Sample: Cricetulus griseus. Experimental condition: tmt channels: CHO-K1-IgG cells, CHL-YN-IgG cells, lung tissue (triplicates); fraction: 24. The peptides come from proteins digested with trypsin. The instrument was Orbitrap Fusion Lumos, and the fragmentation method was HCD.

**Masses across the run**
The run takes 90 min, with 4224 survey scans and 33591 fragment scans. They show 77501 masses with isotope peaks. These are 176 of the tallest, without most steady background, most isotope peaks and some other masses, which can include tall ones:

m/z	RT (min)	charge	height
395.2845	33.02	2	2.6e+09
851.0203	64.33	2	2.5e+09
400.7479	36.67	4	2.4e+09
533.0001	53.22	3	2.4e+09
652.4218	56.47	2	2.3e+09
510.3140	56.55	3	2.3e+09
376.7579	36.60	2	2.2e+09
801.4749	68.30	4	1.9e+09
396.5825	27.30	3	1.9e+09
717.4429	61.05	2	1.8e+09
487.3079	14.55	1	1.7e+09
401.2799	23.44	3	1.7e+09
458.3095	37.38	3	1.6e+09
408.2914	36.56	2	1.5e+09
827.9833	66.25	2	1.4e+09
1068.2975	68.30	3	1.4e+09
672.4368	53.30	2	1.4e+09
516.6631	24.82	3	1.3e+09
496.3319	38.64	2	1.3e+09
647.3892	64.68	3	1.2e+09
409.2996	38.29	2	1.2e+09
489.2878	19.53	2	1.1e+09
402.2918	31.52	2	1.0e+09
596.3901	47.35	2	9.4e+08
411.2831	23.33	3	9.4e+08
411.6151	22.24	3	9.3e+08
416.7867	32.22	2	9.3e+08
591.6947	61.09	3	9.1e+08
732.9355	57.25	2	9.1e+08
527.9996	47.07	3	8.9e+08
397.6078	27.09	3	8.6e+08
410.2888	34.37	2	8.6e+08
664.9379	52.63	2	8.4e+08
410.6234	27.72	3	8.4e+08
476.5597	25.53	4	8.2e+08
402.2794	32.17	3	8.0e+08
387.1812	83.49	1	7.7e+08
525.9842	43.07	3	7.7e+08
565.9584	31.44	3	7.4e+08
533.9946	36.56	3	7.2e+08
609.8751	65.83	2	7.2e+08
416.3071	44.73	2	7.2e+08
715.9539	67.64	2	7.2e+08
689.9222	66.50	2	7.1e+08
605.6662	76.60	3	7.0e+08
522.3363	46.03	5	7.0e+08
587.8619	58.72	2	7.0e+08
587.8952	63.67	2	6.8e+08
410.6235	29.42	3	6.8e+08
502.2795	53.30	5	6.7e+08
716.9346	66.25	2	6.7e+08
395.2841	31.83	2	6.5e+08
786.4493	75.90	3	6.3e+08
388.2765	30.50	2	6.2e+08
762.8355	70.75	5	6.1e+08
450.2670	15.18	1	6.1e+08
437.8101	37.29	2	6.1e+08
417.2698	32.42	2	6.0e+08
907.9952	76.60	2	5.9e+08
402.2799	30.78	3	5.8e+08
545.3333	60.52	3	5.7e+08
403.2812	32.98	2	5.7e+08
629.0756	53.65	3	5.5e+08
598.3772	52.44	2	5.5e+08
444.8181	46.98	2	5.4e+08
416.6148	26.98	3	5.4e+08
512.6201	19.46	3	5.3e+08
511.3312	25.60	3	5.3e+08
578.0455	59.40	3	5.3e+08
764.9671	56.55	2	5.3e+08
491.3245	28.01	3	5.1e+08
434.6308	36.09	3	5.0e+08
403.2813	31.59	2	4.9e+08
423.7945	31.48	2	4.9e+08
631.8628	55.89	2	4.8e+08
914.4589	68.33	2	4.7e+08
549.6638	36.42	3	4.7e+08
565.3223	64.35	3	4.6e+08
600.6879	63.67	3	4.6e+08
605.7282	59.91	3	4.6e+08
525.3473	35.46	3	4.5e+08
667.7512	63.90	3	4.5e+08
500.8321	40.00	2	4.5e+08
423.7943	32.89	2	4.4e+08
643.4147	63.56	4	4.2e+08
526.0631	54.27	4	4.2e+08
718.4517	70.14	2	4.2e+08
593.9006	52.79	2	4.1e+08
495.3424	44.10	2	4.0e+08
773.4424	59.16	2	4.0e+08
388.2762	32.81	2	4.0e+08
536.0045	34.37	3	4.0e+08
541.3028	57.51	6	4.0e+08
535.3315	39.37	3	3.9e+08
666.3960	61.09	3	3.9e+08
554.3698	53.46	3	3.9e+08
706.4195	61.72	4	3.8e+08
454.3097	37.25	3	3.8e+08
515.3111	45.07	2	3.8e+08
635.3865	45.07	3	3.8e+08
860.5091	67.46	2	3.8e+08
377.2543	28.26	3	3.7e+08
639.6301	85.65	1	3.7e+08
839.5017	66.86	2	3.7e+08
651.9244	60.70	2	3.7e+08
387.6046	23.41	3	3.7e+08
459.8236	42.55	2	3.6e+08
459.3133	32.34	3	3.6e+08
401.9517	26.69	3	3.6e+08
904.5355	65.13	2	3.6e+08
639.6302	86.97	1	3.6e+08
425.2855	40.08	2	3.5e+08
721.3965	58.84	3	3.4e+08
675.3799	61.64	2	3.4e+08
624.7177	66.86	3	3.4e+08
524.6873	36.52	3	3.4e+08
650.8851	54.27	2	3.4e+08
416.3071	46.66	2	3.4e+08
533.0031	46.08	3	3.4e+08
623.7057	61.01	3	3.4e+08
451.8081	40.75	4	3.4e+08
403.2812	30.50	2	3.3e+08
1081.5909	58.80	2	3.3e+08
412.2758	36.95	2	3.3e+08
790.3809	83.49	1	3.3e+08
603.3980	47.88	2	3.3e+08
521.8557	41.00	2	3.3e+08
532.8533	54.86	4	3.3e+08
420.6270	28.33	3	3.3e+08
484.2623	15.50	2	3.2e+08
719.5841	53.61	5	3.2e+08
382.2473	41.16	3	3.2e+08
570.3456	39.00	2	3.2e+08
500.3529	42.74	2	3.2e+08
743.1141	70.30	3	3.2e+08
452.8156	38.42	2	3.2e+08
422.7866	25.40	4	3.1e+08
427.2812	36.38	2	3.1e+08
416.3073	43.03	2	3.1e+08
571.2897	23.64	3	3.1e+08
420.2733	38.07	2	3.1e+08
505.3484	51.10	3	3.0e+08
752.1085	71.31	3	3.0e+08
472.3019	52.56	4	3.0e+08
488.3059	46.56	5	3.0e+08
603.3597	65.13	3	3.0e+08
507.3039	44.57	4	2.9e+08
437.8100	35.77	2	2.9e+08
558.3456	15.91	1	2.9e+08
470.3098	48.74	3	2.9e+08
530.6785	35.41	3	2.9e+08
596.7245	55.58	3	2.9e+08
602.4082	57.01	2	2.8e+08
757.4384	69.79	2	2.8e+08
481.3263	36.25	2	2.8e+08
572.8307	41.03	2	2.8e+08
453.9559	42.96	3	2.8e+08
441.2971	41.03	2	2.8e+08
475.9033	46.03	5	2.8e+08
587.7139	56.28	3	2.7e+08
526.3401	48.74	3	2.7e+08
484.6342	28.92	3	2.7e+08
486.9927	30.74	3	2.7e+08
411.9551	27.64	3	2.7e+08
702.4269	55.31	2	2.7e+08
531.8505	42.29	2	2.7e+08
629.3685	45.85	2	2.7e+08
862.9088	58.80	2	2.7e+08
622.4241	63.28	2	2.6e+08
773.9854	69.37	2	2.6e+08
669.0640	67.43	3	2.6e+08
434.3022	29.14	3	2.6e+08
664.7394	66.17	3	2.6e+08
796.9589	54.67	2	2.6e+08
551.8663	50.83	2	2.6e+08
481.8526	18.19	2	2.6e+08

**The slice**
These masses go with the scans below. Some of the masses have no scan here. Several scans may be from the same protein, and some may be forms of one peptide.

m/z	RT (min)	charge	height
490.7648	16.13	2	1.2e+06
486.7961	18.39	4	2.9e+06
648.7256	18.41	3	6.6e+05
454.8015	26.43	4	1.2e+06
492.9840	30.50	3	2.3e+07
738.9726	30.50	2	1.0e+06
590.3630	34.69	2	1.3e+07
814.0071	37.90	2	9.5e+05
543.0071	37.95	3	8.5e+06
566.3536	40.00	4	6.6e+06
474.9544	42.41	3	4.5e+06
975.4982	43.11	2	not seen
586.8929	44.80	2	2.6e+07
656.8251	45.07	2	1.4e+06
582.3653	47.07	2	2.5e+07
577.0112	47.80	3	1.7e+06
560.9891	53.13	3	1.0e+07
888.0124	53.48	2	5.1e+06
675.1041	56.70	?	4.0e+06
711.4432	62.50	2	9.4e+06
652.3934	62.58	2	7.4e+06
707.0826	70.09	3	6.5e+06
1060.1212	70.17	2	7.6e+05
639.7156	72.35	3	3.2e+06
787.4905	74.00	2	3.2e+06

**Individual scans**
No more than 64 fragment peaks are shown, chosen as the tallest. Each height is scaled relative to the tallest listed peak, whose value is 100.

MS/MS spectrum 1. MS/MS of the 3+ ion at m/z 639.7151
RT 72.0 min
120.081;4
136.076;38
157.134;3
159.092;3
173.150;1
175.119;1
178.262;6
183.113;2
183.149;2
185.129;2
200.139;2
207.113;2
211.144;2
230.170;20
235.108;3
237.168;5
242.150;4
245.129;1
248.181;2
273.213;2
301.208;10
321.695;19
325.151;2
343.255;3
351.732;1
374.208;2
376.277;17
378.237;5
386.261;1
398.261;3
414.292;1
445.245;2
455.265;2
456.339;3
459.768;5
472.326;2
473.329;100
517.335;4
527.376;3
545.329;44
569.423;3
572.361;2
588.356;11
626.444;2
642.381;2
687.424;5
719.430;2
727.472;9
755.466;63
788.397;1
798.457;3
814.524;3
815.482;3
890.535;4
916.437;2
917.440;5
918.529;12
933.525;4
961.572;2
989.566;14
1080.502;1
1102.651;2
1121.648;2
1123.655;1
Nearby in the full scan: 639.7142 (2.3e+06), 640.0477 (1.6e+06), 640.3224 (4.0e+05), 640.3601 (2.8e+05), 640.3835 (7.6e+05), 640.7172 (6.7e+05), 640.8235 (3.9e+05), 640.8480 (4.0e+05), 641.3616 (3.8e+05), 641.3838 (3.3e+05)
Peaks accounted for:
y1 +K[TMT6plex]: 376.277
y2 +P: 473.329
y2^2+: 237.168
y3 +D: 588.356
y4 +V: 687.424
y5 +Q: 815.482
b1 +[TMT6plex]-A: 301.208
b2 +P: 398.261
b3 +F: 545.329
b4 +P: 642.381
b5 +L: 755.466
b6 +Y: 918.529
b7 +A: 989.566
b8 +L: 1102.651
y5-NH3: 798.457
a1: 273.213
a3: 517.335
a5: 727.472
a6: 890.535
a7: 961.572
internal AL-CO: 157.134
internal PL-CO: 183.149
internal AL: 185.129
internal YA-CO: 207.113
internal PL: 211.144
internal YA: 235.108
internal LQ: 242.150
internal PF: 245.129
internal PLY: 374.208
internal PLYA: 445.245
internal PFPL: 455.265
immonium F: 120.081
immonium Y: 136.076
whole tag: 230.170
Assignment: [TMT6plex]-APFPLYALQVDPK[TMT6plex] (prob. 99%)

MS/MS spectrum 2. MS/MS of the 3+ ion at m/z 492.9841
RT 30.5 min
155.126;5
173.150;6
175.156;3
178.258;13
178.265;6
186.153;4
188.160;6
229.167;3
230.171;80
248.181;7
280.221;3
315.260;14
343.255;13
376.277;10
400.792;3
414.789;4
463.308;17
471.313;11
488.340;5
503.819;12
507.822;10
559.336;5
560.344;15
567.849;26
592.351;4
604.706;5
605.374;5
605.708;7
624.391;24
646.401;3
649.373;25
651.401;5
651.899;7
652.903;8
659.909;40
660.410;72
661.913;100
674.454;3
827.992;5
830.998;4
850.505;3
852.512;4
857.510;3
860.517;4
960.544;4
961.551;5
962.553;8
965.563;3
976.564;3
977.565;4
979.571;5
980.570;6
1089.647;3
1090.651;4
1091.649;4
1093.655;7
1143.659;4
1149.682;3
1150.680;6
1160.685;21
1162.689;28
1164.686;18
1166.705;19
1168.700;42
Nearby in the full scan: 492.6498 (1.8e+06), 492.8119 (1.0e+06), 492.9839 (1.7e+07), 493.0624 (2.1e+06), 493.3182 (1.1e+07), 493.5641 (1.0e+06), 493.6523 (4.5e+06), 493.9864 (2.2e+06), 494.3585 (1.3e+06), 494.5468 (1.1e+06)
Peaks accounted for:
y1 +K[TMT6plex]: 376.277
y2 +S: 463.308
y3 +E: 592.351
y4 +G: 649.373
y5^2+ +K[TMT6plex]: 503.819
y6^2+ +Q: 567.849
b1 +[TMT6plex]-I: 343.255
b2 +Q: 471.313
b3^2+ +K[TMT6plex]: 414.789
b5^2+ +GE: 507.822
y6-NH3^2+: 559.336
a1: 315.260
whole tag: 230.171
Assignment: [TMT6plex]-IQK[TMT6plex]GESK[TMT6plex] (prob. 99%)

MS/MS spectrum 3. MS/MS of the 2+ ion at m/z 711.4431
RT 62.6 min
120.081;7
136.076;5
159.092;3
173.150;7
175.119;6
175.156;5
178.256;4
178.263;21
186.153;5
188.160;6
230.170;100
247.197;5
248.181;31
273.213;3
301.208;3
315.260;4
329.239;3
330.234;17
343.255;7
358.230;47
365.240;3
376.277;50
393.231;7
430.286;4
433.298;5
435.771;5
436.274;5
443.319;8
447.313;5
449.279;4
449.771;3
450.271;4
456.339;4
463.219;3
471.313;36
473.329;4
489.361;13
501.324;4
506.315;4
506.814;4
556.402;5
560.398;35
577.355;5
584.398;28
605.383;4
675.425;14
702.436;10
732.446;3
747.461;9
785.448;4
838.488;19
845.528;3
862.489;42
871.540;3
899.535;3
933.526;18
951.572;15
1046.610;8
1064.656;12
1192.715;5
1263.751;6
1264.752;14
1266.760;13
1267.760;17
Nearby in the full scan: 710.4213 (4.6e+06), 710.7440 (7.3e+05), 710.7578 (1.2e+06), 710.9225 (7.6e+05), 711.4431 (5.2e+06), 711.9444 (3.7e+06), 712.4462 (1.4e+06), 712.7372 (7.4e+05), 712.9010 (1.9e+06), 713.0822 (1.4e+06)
Peaks accounted for:
y1 +K[TMT6plex]: 376.277
y2 +G: 433.298
y4 +EL: 675.425
y5 +G: 732.446
y6 +I: 845.528
b1 +[TMT6plex]-Y: 393.231
b2 +I: 506.315
b3 +A: 577.355
b5 +IG: 747.461
b8 +ELG: 1046.610
y7-NH3: 899.535
y7-NH3^2+: 450.271
y8-NH3^2+: 506.814
a1: 365.240
p-H2O^2+: 702.436
immonium Y: 136.076
whole tag: 230.170
Assignment: [TMT6plex]-YIAIGELGK[TMT6plex] (prob. 90%)

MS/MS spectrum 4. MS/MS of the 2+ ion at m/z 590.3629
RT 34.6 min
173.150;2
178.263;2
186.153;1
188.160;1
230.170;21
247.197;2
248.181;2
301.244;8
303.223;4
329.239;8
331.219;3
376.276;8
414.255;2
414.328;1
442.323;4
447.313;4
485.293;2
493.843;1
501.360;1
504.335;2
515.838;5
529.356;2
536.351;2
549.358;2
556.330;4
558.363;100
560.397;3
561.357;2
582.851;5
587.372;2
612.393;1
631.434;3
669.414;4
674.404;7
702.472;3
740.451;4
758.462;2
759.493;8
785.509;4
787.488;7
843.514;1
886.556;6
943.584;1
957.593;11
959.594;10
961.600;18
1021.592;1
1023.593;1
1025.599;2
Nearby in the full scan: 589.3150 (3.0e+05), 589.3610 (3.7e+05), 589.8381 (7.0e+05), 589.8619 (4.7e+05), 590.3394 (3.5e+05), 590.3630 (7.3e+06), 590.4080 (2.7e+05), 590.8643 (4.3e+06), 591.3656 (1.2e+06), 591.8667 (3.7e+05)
Peaks accounted for:
y1 +K[TMT6plex]: 376.276
y2 +A: 447.313
y3 +L: 560.397
y4 +A: 631.434
y5 +A: 702.472
b1 +[TMT6plex]-T: 331.219
y6-CH4SO: 785.509
b2-CH4SO: 414.255
b3-CH4SO: 485.293
b4-CH4SO: 556.330
b5-CH4SO: 669.414
b6-CH4SO: 740.451
a1: 303.223
p-CH4SO^2+: 558.363
whole tag: 230.170
Assignment: [TMT6plex]-TM[Oxidation]AALAK[TMT6plex] (prob. 90%)

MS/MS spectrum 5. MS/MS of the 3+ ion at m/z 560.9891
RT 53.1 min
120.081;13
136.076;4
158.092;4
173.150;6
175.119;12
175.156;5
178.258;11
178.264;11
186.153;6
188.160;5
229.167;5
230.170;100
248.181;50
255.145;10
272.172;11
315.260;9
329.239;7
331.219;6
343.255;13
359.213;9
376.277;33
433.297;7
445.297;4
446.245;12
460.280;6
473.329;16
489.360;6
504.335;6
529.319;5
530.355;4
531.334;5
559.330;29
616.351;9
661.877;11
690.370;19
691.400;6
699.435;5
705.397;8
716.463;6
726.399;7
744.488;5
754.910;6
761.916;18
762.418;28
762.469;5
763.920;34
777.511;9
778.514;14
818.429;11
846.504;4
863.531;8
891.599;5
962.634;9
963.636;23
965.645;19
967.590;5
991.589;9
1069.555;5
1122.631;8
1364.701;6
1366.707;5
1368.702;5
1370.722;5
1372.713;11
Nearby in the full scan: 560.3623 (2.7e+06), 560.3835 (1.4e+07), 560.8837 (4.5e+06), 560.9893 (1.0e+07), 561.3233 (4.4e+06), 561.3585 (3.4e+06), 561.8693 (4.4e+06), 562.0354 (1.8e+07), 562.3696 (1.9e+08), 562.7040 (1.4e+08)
Peaks accounted for:
y1 +R: 175.119
y2 +P: 272.172
y4 +SK[TMT6plex]: 716.463
y5 +F: 863.531
y6 +Q: 991.589
y7 +M: 1122.631
y9^2+ +SL: 661.877
b1 +[TMT6plex]-E: 359.213
b2 +S: 446.245
b3 +L: 559.330
b4 +M: 690.370
b5 +Q: 818.429
b8^2+ +FSK[TMT6plex]: 705.397
y1-NH3: 158.092
y2-NH3: 255.145
y4-NH3: 699.435
y5-NH3: 846.504
a1: 331.219
a3: 531.334
immonium F: 120.081
whole tag: 230.170
Assignment: [TMT6plex]-ESLMQFSK[TMT6plex]PR (prob. 99%)

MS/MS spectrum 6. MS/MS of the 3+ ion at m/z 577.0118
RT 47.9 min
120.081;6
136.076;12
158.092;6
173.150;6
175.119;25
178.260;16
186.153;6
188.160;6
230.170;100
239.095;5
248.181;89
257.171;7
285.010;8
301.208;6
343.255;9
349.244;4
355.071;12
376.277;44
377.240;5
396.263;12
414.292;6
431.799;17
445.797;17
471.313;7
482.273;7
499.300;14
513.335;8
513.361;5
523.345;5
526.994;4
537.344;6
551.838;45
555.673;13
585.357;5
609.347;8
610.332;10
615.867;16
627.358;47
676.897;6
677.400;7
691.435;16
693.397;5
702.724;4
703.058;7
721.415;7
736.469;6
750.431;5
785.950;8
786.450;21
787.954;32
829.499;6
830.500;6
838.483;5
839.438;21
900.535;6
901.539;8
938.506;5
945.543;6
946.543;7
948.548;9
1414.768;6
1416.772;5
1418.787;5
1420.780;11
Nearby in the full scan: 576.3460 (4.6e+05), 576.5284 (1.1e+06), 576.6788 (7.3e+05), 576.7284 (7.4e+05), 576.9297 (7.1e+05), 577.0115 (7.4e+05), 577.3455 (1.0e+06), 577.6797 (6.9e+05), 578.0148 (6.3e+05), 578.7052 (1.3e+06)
Peaks accounted for:
y1 +R: 175.119
y5: 499.300
y6 +Q: 627.358
y8 +PD: 839.438
y9 +V: 938.506
y11^2+ +GK[TMT6plex]: 676.897
b1 +[TMT6plex]-F: 377.240
b3^2+ +GK[TMT6plex]: 396.263
b4^2+ +V: 445.797
b6^2+ +PD: 551.838
b7^2+ +Q: 615.867
b10^2+ +PGG: 721.415
y1-NH3: 158.092
y5-NH3: 482.273
y6-NH3: 610.332
a1: 349.244
immonium F: 120.081
whole tag: 230.170
y11^2+ iso1: 677.400
Assignment: [TMT6plex]-FGK[TMT6plex]VPDQPGGLR (prob. 99%)

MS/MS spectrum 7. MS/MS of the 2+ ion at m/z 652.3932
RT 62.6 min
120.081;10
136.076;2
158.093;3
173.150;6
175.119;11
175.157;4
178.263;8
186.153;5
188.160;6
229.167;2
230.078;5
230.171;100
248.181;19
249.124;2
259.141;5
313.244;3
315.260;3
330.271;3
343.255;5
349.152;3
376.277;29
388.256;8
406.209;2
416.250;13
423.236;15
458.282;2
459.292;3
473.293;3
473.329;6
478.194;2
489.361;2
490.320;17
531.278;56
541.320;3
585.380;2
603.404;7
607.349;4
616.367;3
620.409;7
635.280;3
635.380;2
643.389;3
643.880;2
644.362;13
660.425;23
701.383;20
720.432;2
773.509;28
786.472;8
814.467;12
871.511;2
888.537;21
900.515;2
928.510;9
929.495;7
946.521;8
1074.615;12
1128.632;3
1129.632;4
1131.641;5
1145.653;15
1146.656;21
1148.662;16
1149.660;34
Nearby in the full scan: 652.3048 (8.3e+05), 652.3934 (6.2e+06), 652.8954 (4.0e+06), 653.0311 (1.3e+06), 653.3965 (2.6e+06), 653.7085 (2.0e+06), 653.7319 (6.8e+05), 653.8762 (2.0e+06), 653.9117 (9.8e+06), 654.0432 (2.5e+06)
Peaks accounted for:
y1 +K[TMT6plex]: 376.277
y2 +N: 490.320
y3 +L: 603.404
y4 +G: 660.425
y5 +L: 773.509
y6 +D: 888.537
b1 +[TMT6plex]-W: 416.250
b2 +D: 531.278
b3 +L: 644.362
b4 +G: 701.383
b5 +L: 814.467
b6 +N: 928.510
y2-NH3: 473.293
y6-NH3: 871.511
a1: 388.256
a3: 616.367
a5: 786.472
a6: 900.515
p-H2O^2+: 643.389
p-NH3^2+: 643.880
whole tag: 230.171
Assignment: [TMT6plex]-WDLGLNK[TMT6plex] (prob. 99%)

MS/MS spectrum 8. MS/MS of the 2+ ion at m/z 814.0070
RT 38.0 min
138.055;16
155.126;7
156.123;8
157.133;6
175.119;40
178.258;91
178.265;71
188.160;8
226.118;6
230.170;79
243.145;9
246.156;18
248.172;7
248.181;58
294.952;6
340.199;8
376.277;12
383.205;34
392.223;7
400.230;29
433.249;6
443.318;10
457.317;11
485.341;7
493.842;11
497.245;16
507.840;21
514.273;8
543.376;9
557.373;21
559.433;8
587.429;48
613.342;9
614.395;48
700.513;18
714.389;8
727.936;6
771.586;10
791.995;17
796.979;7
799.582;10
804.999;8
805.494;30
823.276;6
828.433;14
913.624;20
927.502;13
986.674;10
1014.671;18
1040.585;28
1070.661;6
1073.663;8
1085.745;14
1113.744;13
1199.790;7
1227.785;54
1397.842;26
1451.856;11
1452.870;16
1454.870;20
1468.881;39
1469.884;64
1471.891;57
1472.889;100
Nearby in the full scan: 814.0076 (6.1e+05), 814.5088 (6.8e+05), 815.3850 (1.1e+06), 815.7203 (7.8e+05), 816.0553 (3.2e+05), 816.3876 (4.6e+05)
Peaks accounted for:
y1 +R: 175.119
y2 +A: 246.156
y4 +PG: 400.230
y5 +N: 514.273
y6 +V: 613.342
y7 +T: 714.389
y8 +N: 828.433
y9 +V: 927.502
y10 +L: 1040.585
b1 +[TMT6plex]-K[TMT6plex]: 587.429
b2 +L: 700.513
b3 +V: 799.582
b4 +N: 913.624
b5 +T: 1014.671
b5^2+: 507.840
b6 +V: 1113.744
b6^2+: 557.373
b7 +N: 1227.785
b7^2+: 614.395
y4-NH3: 383.205
y5-NH3: 497.245
a1: 559.433
a3: 771.586
a5: 986.674
a6: 1085.745
a7: 1199.790
p-H2O^2+: 804.999
p-NH3^2+: 805.494
internal PGA: 226.118
whole tag: 230.170
Assignment: [TMT6plex]-K[TMT6plex]LVNTVNPGAR (prob. 99%)

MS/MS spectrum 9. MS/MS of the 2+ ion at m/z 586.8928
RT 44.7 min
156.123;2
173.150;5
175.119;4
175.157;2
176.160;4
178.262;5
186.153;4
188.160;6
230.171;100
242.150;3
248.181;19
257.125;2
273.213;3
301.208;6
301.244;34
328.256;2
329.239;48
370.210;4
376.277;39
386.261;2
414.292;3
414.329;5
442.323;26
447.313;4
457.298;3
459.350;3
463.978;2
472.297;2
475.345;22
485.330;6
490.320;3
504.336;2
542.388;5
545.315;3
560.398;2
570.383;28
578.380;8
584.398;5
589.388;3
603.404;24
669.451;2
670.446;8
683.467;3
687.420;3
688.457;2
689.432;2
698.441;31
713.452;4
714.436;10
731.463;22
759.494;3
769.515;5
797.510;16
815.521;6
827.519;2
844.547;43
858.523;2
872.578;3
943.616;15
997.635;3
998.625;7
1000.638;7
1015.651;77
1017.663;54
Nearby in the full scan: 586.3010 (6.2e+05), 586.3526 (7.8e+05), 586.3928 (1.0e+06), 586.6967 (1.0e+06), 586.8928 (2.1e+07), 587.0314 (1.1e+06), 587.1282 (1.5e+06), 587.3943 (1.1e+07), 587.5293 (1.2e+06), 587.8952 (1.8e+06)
Peaks accounted for:
y1 +K[TMT6plex]: 376.277
y2 +N: 490.320
y3 +V: 589.388
y4 +V: 688.457
y5 +A: 759.494
y6 +I: 872.578
b1 +[TMT6plex]-A: 301.208
b2 +I: 414.292
b3 +A: 485.330
b4 +V: 584.398
b5 +V: 683.467
b6 +N: 797.510
y4-H2O: 670.446
a1: 273.213
a6: 769.515
p-NH3^2+: 578.380
whole tag: 230.171
Assignment: [TMT6plex]-AIAVVNK[TMT6plex] (prob. 90%)

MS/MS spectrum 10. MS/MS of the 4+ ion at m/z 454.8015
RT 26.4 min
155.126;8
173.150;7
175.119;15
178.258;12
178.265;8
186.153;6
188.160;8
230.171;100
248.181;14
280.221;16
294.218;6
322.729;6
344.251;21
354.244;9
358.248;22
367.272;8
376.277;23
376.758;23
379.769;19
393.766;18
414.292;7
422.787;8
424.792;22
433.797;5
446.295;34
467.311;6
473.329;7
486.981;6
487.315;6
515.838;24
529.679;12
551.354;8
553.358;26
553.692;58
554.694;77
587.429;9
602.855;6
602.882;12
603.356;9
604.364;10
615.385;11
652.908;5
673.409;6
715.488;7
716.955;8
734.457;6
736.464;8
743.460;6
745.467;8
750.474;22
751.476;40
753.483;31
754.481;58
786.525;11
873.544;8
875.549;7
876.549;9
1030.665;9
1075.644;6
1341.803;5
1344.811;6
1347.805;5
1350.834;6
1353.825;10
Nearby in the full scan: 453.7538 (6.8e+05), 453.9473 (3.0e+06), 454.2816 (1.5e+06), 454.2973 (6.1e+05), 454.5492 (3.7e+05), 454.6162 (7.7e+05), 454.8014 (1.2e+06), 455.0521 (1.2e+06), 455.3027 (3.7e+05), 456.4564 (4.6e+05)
Peaks accounted for:
y1 +K[TMT6plex]: 376.277
y2^2+ +K[TMT6plex]: 367.272
y4^2+ +AE: 467.311
y5 +P: 1030.665
y5^2+: 515.838
y6^2+ +A: 551.354
y8^2+ +GA: 615.385
b1 +[TMT6plex]-K[TMT6plex]: 587.429
b1^2+: 294.218
b2^2+ +G: 322.729
b3 +A: 715.488
b3^2+: 358.248
b4 +A: 786.525
b4^2+: 393.766
y3-H2O^2+: 422.787
whole tag: 230.171
Assignment: [TMT6plex]-K[TMT6plex]GAAPAEK[TMT6plex]K[TMT6plex] (prob. 99%)

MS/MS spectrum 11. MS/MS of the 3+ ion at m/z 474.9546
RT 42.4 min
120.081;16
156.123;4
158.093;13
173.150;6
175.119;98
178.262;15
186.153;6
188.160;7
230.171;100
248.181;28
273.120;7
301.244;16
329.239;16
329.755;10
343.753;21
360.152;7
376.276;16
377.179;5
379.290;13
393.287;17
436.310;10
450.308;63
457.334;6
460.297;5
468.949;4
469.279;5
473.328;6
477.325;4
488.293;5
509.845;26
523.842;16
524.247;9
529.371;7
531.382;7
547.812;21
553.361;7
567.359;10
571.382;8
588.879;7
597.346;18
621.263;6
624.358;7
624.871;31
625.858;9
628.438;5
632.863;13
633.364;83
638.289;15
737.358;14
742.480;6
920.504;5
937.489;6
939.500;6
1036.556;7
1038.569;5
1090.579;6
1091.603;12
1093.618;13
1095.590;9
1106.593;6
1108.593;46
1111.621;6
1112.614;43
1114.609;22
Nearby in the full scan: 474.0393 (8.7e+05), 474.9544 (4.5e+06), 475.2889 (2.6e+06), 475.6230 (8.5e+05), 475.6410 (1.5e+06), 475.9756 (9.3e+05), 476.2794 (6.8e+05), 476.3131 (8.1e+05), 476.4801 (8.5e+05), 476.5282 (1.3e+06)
Peaks accounted for:
y1 +R: 175.119
y3 +SD: 377.179
y4 +F: 524.247
y5 +N: 638.289
y6 +V: 737.358
y7^2+ +K[TMT6plex]: 547.812
b1 +[TMT6plex]-V: 329.239
b2^2+ +K[TMT6plex]: 343.753
b3^2+ +V: 393.287
b4^2+ +N: 450.308
b5^2+ +F: 523.842
b6^2+ +S: 567.359
b7^2+ +D: 624.871
y1-NH3: 158.093
y2-NH3: 273.120
y3-NH3: 360.152
y5-NH3: 621.263
a1: 301.244
p-H2O^3+: 468.949
p-NH3^3+: 469.279
immonium F: 120.081
whole tag: 230.171
Assignment: [TMT6plex]-VK[TMT6plex]VNFSDR (prob. 99%)

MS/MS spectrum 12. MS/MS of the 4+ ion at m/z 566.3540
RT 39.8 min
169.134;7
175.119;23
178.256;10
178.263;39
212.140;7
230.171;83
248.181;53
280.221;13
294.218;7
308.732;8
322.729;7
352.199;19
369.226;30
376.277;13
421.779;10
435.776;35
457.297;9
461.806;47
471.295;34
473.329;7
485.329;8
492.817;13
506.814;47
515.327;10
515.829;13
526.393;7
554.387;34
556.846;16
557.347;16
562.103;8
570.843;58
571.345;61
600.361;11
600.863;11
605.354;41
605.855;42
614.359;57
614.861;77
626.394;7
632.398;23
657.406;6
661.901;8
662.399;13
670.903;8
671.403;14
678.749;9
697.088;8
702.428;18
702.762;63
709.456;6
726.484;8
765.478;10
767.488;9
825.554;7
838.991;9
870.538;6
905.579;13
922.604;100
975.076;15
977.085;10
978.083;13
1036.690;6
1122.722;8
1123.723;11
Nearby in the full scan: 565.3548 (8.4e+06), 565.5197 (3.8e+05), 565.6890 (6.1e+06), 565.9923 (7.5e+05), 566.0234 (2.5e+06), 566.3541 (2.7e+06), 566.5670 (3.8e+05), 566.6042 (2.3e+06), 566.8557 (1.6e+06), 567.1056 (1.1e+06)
Peaks accounted for:
y1 +R: 175.119
y3 +PP: 369.226
y4 +K[TMT6plex]: 726.484
y5 +V: 825.554
y6 +P: 922.604
y6^2+: 461.806
y8 +SI: 1122.722
b1^2+ +[TMT6plex]-K[TMT6plex]: 294.218
b2^2+ +G: 322.729
b4^2+ +PE: 435.776
b5^2+ +A: 471.295
b6^2+ +A: 506.814
b7^2+ +Q: 570.843
b8^2+ +S: 614.359
b9^2+ +I: 670.903
y3-NH3: 352.199
y4-NH3: 709.456
y6-NH3: 905.579
b8-H2O^2+: 605.354
b9-H2O^2+: 661.901
p-NH3^4+: 562.103
internal PVK[TMT6plex]: 554.387
whole tag: 230.171
b7^2+ iso1: 571.345
b8-H2O^2+ iso1: 605.855
b8^2+ iso1: 614.861
b9-H2O^2+ iso1: 662.399
y8 iso1: 1123.723
Assignment: [TMT6plex]-K[TMT6plex]GPEAAQSIPVK[TMT6plex]PPR (prob. 99%)

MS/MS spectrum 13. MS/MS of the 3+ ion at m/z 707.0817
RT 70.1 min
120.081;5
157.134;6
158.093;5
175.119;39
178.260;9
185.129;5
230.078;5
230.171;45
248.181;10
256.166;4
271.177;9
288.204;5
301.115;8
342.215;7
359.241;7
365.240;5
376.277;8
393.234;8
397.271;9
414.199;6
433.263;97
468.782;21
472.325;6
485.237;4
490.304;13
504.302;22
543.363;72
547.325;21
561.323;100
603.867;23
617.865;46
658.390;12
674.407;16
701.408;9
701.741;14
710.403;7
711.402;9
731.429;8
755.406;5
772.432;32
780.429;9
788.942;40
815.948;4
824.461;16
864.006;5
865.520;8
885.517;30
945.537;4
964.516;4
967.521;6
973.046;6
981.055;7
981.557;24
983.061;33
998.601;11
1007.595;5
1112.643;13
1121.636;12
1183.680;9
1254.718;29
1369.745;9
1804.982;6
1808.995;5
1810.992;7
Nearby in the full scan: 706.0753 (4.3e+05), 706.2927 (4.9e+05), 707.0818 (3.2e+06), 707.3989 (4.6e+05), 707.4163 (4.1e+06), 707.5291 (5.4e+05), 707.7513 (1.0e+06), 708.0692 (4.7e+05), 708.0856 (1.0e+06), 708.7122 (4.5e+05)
Peaks accounted for:
y1 +R: 175.119
y2 +I: 288.204
y3 +A: 359.241
y4 +L: 472.325
y5 +A: 543.363
y6 +D: 658.390
y7 +N: 772.432
y8 +L: 885.517
y9 +L: 998.601
y10 +N: 1112.643
y11 +A: 1183.680
y12 +A: 1254.718
y13 +D: 1369.745
y14^2+ +K[TMT6plex]: 864.006
b1 +[TMT6plex]-Y: 393.234
b3 +K[TMT6plex]D: 865.520
b3^2+: 433.263
b4^2+ +A: 468.782
b5 +A: 1007.595
b5^2+: 504.302
b6 +N: 1121.636
b6^2+: 561.323
b7^2+ +L: 617.865
b8^2+ +L: 674.407
b9^2+ +N: 731.429
b10^2+ +D: 788.942
b11^2+ +A: 824.461
y1-NH3: 158.093
y2-NH3: 271.177
y3-NH3: 342.215
y7-NH3: 755.406
b10-NH3^2+: 780.429
b11-NH3^2+: 815.948
a1: 365.240
p-NH3^3+: 701.408
internal AL-CO: 157.134
internal AL: 185.129
internal ND: 230.078
internal ALA: 256.166
internal NDA: 301.115
internal LNDA: 414.199
whole tag: 230.171
p-NH3^3+ iso1: 701.741
Assignment: [TMT6plex]-YK[TMT6plex]DAANLLNDALAIR (prob. 99%)

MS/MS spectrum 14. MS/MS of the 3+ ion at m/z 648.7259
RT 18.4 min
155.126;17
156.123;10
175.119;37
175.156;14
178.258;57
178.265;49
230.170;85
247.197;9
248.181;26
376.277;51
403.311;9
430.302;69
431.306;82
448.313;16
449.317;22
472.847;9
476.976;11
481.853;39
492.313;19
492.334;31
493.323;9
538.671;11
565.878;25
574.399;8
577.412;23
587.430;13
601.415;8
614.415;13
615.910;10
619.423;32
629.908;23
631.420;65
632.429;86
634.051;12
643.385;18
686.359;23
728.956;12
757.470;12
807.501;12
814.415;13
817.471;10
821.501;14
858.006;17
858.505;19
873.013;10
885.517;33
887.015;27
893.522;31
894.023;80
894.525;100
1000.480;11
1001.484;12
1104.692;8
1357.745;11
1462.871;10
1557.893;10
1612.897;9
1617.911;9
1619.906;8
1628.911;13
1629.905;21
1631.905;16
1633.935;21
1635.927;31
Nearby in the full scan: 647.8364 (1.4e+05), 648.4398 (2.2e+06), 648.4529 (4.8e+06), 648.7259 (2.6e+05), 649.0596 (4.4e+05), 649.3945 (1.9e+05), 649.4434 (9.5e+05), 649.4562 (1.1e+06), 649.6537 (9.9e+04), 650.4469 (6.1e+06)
Peaks accounted for:
y1 +R: 175.119
y6: 686.359
y7 +Q: 814.415
y9 +GE: 1000.480
y10 +K[TMT6plex]: 1357.745
b1 +[TMT6plex]-K[TMT6plex]: 587.430
b2^2+ +K[TMT6plex]: 472.847
b4^2+ +GE: 565.878
b5^2+ +Q: 629.908
b7^2+ +PT: 728.956
b8^2+ +G: 757.470
b9^2+ +Q: 821.501
whole tag: 230.170
y9 iso1: 1001.484
Assignment: [TMT6plex]-K[TMT6plex]K[TMT6plex]GEQPTGQQR (prob. 90%)

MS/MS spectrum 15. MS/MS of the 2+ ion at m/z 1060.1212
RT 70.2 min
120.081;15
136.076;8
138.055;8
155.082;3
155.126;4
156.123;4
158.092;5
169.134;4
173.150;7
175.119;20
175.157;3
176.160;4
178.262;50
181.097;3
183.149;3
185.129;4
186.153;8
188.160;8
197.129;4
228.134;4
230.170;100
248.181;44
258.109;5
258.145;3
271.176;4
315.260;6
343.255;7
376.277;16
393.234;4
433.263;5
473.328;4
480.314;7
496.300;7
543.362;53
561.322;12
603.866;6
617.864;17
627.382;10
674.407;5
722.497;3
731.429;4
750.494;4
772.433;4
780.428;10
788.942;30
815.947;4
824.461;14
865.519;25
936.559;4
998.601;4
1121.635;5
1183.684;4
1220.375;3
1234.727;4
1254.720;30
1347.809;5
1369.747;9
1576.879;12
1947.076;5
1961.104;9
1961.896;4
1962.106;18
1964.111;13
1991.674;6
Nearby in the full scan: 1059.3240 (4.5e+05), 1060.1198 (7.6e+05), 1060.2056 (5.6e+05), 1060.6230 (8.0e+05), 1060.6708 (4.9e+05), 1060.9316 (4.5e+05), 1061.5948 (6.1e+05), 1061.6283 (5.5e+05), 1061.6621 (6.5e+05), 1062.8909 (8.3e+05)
The same neutral mass as scan 13, at another charge and at about the same time. The peaks in common include scan 13's b11^2+, y1, y5, y7, y9, y11, y12 and y13.
Peaks accounted for:
y1 +R: 175.119
y5: 543.362
y7 +ND: 772.433
y9 +LL: 998.601
y11 +AN: 1183.684
y12 +A: 1254.720
y13 +D: 1369.747
b1 +[TMT6plex]-Y: 393.234
b2 +K[TMT6plex]: 750.494
b3 +D: 865.519
b4 +A: 936.559
b6 +AN: 1121.635
b7 +L: 1234.727
b7^2+: 617.864
b8 +L: 1347.809
b8^2+: 674.407
b9^2+ +N: 731.429
b10 +D: 1576.879
b10^2+: 788.942
b11^2+ +A: 824.461
y1-NH3: 158.092
y2-NH3: 271.176
b10-NH3^2+: 780.428
b11-NH3^2+: 815.947
a2: 722.497
internal AL: 185.129
internal NL: 228.134
internal DAA: 258.109
immonium Y: 136.076
whole tag: 230.170
Assignment: [TMT6plex]-YK[TMT6plex]DAANLLNDALAIR (prob. 99%)

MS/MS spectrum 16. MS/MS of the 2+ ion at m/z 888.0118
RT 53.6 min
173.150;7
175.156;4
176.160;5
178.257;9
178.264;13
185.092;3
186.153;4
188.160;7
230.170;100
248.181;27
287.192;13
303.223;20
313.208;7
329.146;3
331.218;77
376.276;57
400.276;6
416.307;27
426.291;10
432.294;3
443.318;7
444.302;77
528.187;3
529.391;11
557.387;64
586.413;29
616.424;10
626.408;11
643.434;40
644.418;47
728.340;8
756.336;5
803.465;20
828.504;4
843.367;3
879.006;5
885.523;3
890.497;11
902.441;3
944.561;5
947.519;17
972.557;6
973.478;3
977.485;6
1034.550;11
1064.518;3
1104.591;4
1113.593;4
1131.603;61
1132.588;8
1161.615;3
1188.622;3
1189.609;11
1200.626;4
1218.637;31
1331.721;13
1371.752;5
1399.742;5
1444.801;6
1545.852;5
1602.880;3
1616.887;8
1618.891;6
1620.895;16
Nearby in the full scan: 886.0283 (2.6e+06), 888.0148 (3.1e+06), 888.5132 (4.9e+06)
Peaks accounted for:
y1 +K[TMT6plex]: 376.276
y3 +PI: 586.413
y4 +G: 643.434
y5 +C[Carbamidomethyl]: 803.465
y6 +S: 890.497
y7 +G: 947.519
y8 +S: 1034.550
y9 +P: 1131.603
y10 +S: 1218.637
y11 +L: 1331.721
y12 +I: 1444.801
b1 +[TMT6plex]-T: 331.218
b2 +I: 444.302
b3 +L: 557.387
b4 +S: 644.418
b6 +PS: 828.504
b7 +G: 885.523
b8 +S: 972.557
b9 +C[Carbamidomethyl]: 1132.588
b10 +G: 1189.609
b12 +PI: 1399.742
y9-H2O: 1113.593
y10-H2O: 1200.626
b2-H2O: 426.291
b4-H2O: 626.408
a1: 303.223
a2: 416.307
a3: 529.391
a4: 616.424
a8: 944.561
a9: 1104.591
a10: 1161.615
a12: 1371.752
p-H2O^2+: 879.006
internal SP: 185.092
internal SPSG: 329.146
whole tag: 230.170
Assignment: [TMT6plex]-TILSPSGSC[Carbamidomethyl]GPIK[TMT6plex] (prob. 99%)

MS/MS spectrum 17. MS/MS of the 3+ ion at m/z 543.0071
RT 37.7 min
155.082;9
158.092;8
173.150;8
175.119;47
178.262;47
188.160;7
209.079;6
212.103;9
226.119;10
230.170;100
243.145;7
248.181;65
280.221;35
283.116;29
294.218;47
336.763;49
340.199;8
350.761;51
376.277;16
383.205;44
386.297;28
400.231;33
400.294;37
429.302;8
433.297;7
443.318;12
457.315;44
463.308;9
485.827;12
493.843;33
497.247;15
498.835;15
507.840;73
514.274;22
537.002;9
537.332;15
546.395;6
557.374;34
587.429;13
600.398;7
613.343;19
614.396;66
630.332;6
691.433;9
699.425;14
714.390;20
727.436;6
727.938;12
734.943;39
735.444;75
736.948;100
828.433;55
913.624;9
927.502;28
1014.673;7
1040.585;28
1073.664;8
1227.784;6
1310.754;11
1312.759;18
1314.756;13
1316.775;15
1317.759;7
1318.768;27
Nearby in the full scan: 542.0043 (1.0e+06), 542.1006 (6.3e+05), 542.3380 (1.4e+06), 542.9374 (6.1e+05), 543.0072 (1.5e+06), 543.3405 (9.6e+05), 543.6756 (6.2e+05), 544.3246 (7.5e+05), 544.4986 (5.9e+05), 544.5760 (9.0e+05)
Same neutral mass as scan 8, at another charge and at about the same time. The peaks in common include scan 8's y1, y4, y5, y6, y7, y8, y9 and y10.
Peaks accounted for:
y1 +R: 175.119
y4 +PGA: 400.231
y5 +N: 514.274
y6 +V: 613.343
y7 +T: 714.390
y8 +N: 828.433
y9 +V: 927.502
y10 +L: 1040.585
b1 +[TMT6plex]-K[TMT6plex]: 587.429
b1^2+: 294.218
b2^2+ +L: 350.761
b3^2+ +V: 400.294
b4 +N: 913.624
b4^2+: 457.315
b5 +T: 1014.673
b5^2+: 507.840
b6^2+ +V: 557.374
b7 +N: 1227.784
b7^2+: 614.396
b9^2+ +PG: 691.433
y1-NH3: 158.092
y4-NH3: 383.205
y5-NH3: 497.247
b5-H2O^2+: 498.835
p-H2O^3+: 537.002
p-NH3^3+: 537.332
internal PG: 155.082
internal NP: 212.103
internal PGA: 226.119
whole tag: 230.170
Assignment: [TMT6plex]-K[TMT6plex]LVNTVNPGAR (prob. 99%)

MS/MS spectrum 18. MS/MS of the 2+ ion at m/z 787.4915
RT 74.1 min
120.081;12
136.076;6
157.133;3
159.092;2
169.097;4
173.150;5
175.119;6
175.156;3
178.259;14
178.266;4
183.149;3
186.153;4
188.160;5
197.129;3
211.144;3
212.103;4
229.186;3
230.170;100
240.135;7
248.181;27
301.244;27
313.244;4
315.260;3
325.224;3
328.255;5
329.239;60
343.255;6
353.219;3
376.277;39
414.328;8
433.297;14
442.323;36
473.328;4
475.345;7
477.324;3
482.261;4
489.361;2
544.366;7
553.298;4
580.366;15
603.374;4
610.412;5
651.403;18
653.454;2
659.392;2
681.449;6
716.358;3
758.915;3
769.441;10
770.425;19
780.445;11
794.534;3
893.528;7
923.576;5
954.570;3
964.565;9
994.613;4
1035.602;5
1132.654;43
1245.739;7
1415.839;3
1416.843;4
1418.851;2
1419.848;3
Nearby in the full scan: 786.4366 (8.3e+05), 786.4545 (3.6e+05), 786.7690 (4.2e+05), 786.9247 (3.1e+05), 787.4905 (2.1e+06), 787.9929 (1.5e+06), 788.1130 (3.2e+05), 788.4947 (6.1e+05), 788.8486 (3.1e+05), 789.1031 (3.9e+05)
Peaks accounted for:
y1 +K[TMT6plex]: 376.277
y2 +G: 433.297
y3 +F: 580.366
y4 +A: 651.403
y5 +E: 780.445
y6 +L: 893.528
y7 +A: 964.565
y8 +A: 1035.602
y9 +P: 1132.654
y10 +I: 1245.739
b1 +[TMT6plex]-V: 329.239
b2 +I: 442.323
b4 +PA: 610.412
b5 +A: 681.449
b6 +L: 794.534
b7 +E: 923.576
b8 +A: 994.613
a1: 301.244
a2: 414.328
a5: 653.454
internal PA: 169.097
internal IP-CO: 183.149
internal IP: 211.144
internal PAA: 240.135
internal IPAA: 353.219
internal PAALE: 482.261
internal PAALEA: 553.298
immonium F: 120.081
whole tag: 230.170
Assignment: [TMT6plex]-VIPAALEAFGK[TMT6plex] (prob. 99%)

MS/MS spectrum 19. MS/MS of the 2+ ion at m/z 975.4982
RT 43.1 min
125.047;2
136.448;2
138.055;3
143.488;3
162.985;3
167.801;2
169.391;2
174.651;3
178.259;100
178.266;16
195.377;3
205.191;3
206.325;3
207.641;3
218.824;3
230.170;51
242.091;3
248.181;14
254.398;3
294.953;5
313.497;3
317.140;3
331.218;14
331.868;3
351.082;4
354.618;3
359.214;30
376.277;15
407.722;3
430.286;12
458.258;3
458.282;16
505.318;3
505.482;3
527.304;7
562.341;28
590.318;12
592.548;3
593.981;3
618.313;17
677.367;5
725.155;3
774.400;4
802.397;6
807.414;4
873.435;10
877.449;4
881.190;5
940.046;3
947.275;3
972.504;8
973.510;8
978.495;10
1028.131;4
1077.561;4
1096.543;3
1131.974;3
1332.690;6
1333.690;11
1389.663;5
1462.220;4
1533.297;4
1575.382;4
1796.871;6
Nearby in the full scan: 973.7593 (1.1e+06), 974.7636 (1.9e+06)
Peaks accounted for:
y1 +K[TMT6plex]: 376.277
y2 +E: 505.318
y3 +G: 562.341
y4 +D: 677.367
y6 +AE: 877.449
y7 +T: 978.495
y8 +V: 1077.561
y11 +PSA: 1332.690
b1 +[TMT6plex]-E: 359.214
b2 +V: 458.282
b3 +C[Carbamidomethyl]: 618.313
b5 +PS: 802.397
b6 +A: 873.435
b7 +V: 972.504
a1: 331.218
a2: 430.286
a3: 590.318
a5: 774.400
whole tag: 230.170
b7 iso1: 973.510
Assignment: [TMT6plex]-EVC[Carbamidomethyl]PSAVTAEDGEK[TMT6plex] (prob. 99%)

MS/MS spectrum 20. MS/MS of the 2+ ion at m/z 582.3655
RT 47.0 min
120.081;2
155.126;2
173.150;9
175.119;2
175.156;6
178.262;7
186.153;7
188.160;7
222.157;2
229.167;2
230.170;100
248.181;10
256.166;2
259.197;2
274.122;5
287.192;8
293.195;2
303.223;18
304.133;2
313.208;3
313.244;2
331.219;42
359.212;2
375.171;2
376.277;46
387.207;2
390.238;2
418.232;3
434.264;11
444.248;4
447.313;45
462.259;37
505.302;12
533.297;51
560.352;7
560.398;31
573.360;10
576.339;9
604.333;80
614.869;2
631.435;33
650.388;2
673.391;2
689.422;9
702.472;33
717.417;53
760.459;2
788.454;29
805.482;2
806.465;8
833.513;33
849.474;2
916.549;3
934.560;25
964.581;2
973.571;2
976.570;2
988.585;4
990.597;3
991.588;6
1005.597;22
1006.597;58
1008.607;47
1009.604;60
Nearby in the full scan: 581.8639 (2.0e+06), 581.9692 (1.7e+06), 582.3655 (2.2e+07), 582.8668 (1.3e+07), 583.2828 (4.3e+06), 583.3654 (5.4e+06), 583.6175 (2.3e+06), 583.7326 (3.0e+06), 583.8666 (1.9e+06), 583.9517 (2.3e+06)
Relative to scan 4, the neutral mass is about 15.99 Da lighter. Recurring here: scan 4's b1, y1, y2, y3, y4 and y5.
Peaks accounted for:
y1 +K[TMT6plex]: 376.277
y2 +A: 447.313
y3 +L: 560.398
y4 +A: 631.435
y5 +A: 702.472
y6 +M: 833.513
b1 +[TMT6plex]-T: 331.219
b2 +M: 462.259
b3 +A: 533.297
b4 +A: 604.333
b5 +L: 717.417
b6 +A: 788.454
b2-H2O: 444.248
a1: 303.223
a2: 434.264
a3: 505.302
a4: 576.339
a5: 689.422
a6: 760.459
p-H2O^2+: 573.360
internal AAL: 256.166
internal MAA: 274.122
internal MAAL: 387.207
whole tag: 230.170
Assignment: [TMT6plex]-TMAALAK[TMT6plex] (prob. 99%)

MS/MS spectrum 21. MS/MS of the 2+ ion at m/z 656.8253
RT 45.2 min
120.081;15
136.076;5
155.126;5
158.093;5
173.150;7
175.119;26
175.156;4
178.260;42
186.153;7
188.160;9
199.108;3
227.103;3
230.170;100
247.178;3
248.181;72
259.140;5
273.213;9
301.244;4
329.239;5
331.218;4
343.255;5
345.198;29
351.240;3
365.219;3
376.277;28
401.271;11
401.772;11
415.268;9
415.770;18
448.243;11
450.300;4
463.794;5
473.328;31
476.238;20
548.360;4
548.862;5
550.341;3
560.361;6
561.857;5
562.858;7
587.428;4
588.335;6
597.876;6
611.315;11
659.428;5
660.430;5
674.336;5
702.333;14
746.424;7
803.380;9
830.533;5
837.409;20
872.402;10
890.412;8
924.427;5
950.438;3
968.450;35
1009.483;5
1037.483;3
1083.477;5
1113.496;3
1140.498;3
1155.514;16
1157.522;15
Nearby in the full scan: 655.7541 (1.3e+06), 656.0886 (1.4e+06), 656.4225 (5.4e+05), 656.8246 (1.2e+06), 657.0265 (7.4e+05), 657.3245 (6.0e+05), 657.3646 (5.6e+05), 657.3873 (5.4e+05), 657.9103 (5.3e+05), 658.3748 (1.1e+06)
Peaks accounted for:
y1 +R: 175.119
y5: 611.315
y7 +PE: 837.409
y8 +M: 968.450
b1 +[TMT6plex]-D: 345.198
b2 +M: 476.238
b4 +PE: 702.333
b5 +T: 803.380
b6 +S: 890.412
b7 +F: 1037.483
y1-NH3: 158.093
y2-NH3: 259.140
y8-H2O: 950.438
b6-H2O: 872.402
a2: 448.243
a4: 674.336
a7: 1009.483
immonium F: 120.081
whole tag: 230.170
Assignment: [TMT6plex]-DMPETSFTR (prob. 99%)

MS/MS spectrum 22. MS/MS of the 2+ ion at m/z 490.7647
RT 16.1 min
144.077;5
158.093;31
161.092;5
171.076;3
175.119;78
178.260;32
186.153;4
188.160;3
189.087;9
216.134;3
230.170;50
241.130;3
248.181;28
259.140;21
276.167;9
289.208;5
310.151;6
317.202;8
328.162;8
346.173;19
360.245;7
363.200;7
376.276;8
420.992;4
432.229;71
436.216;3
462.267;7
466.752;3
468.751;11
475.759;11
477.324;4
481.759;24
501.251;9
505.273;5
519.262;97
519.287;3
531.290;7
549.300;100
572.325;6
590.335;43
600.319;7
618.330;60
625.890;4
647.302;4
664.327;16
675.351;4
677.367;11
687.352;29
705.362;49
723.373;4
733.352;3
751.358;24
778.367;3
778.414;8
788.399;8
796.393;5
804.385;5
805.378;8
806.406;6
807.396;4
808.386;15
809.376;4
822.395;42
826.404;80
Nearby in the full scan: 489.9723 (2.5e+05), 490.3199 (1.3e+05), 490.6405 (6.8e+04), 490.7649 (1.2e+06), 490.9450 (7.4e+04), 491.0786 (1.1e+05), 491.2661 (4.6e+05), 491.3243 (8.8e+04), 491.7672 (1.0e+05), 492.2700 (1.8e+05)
Peaks accounted for:
y1 +R: 175.119
y2 +T: 276.167
y3 +S: 363.200
y4 +V: 462.267
y5 +S: 549.300
y6 +D: 664.327
b1 +[TMT6plex]-S: 317.202
b2 +D: 432.229
b3 +S: 519.262
b4 +V: 618.330
b5 +S: 705.362
b6 +T: 806.406
y1-NH3: 158.093
y2-NH3: 259.140
y3-NH3: 346.173
y5-H2O: 531.290
y6-NH3: 647.302
b3-H2O: 501.251
b4-H2O: 600.319
b5-H2O: 687.352
b6-H2O: 788.399
a1: 289.208
a4: 590.335
a5: 677.367
a6: 778.414
p-H2O^2+: 481.759
internal ST-CO: 161.092
internal ST-H2O: 171.076
internal ST: 189.087
whole tag: 230.170
Assignment: [TMT6plex]-SDSVSTR (prob. 99%)

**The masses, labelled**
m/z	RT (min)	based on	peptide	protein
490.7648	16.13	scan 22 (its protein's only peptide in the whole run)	[TMT6plex]-SDSVSTR	Prrg1 (rests on one peptide)
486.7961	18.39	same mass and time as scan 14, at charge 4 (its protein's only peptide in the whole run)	[TMT6plex]-K[TMT6plex]K[TMT6plex]GEQPTGQQR	Prcc (rests on one peptide)
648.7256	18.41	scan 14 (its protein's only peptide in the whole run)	[TMT6plex]-K[TMT6plex]K[TMT6plex]GEQPTGQQR	Prcc (rests on one peptide)
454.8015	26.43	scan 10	[TMT6plex]-K[TMT6plex]GAAPAEK[TMT6plex]K[TMT6plex]	Preb
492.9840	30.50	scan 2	[TMT6plex]-IQK[TMT6plex]GESK[TMT6plex]	Khdrbs1
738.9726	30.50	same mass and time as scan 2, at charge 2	[TMT6plex]-IQK[TMT6plex]GESK[TMT6plex]	Khdrbs1
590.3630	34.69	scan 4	[TMT6plex]-TM[Oxidation]AALAK[TMT6plex]	Prkar1a
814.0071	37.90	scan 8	[TMT6plex]-K[TMT6plex]LVNTVNPGAR	Upf1
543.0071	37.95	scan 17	[TMT6plex]-K[TMT6plex]LVNTVNPGAR	Upf1
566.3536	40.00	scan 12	[TMT6plex]-K[TMT6plex]GPEAAQSIPVK[TMT6plex]PPR	Cavin3
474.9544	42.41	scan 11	[TMT6plex]-VK[TMT6plex]VNFSDR	Fermt2
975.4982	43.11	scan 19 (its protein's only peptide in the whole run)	[TMT6plex]-EVC[Carbamidomethyl]PSAVTAEDGEK[TMT6plex]	Autophagy protein 5 (G3HVR2) (rests on one peptide)
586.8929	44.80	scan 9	[TMT6plex]-AIAVVNK[TMT6plex]	Afdn
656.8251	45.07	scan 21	[TMT6plex]-DMPETSFTR	Afdn
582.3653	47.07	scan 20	[TMT6plex]-TMAALAK[TMT6plex]	Prkar1a
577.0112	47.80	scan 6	[TMT6plex]-FGK[TMT6plex]VPDQPGGLR	Preb
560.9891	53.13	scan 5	[TMT6plex]-ESLMQFSK[TMT6plex]PR	Upf1
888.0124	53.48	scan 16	[TMT6plex]-TILSPSGSC[Carbamidomethyl]GPIK[TMT6plex]	Gtf2i
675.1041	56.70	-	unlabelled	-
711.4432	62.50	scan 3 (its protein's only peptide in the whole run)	[TMT6plex]-YIAIGELGK[TMT6plex]	Trub1 (rests on one peptide)
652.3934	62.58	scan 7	[TMT6plex]-WDLGLNK[TMT6plex]	Upf1
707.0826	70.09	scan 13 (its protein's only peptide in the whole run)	[TMT6plex]-YK[TMT6plex]DAANLLNDALAIR	Kinesin light chain (A0A061I5D2) (rests on one peptide)
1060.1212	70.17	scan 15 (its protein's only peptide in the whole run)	[TMT6plex]-YK[TMT6plex]DAANLLNDALAIR	Kinesin light chain (A0A061I5D2) (rests on one peptide)
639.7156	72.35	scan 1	[TMT6plex]-APFPLYALQVDPK[TMT6plex]	Preb
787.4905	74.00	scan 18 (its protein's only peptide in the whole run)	[TMT6plex]-VIPAALEAFGK[TMT6plex]	Hdhd5 (rests on one peptide)

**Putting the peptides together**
- Scans 1, 6 and 10: 3 peptides of Prolactin regulatory element-binding protein (Preb, G3GXS8). These scans cover residues 12-24, 119-127 and 252-263 of its 417 residues.
- Scans 5, 7, 8 and 17: 3 peptides of Regulator of nonsense transcripts 1 (Upf1, A0A9J7F8A5). These scans cover residues 328-334 and 921-941 of its 1131 residues.
- Scans 9 and 21: 2 peptides of Afadin (Afdn, A0A8C2LYR5). These scans cover residues 205-213 and 663-669 of its 1828 residues.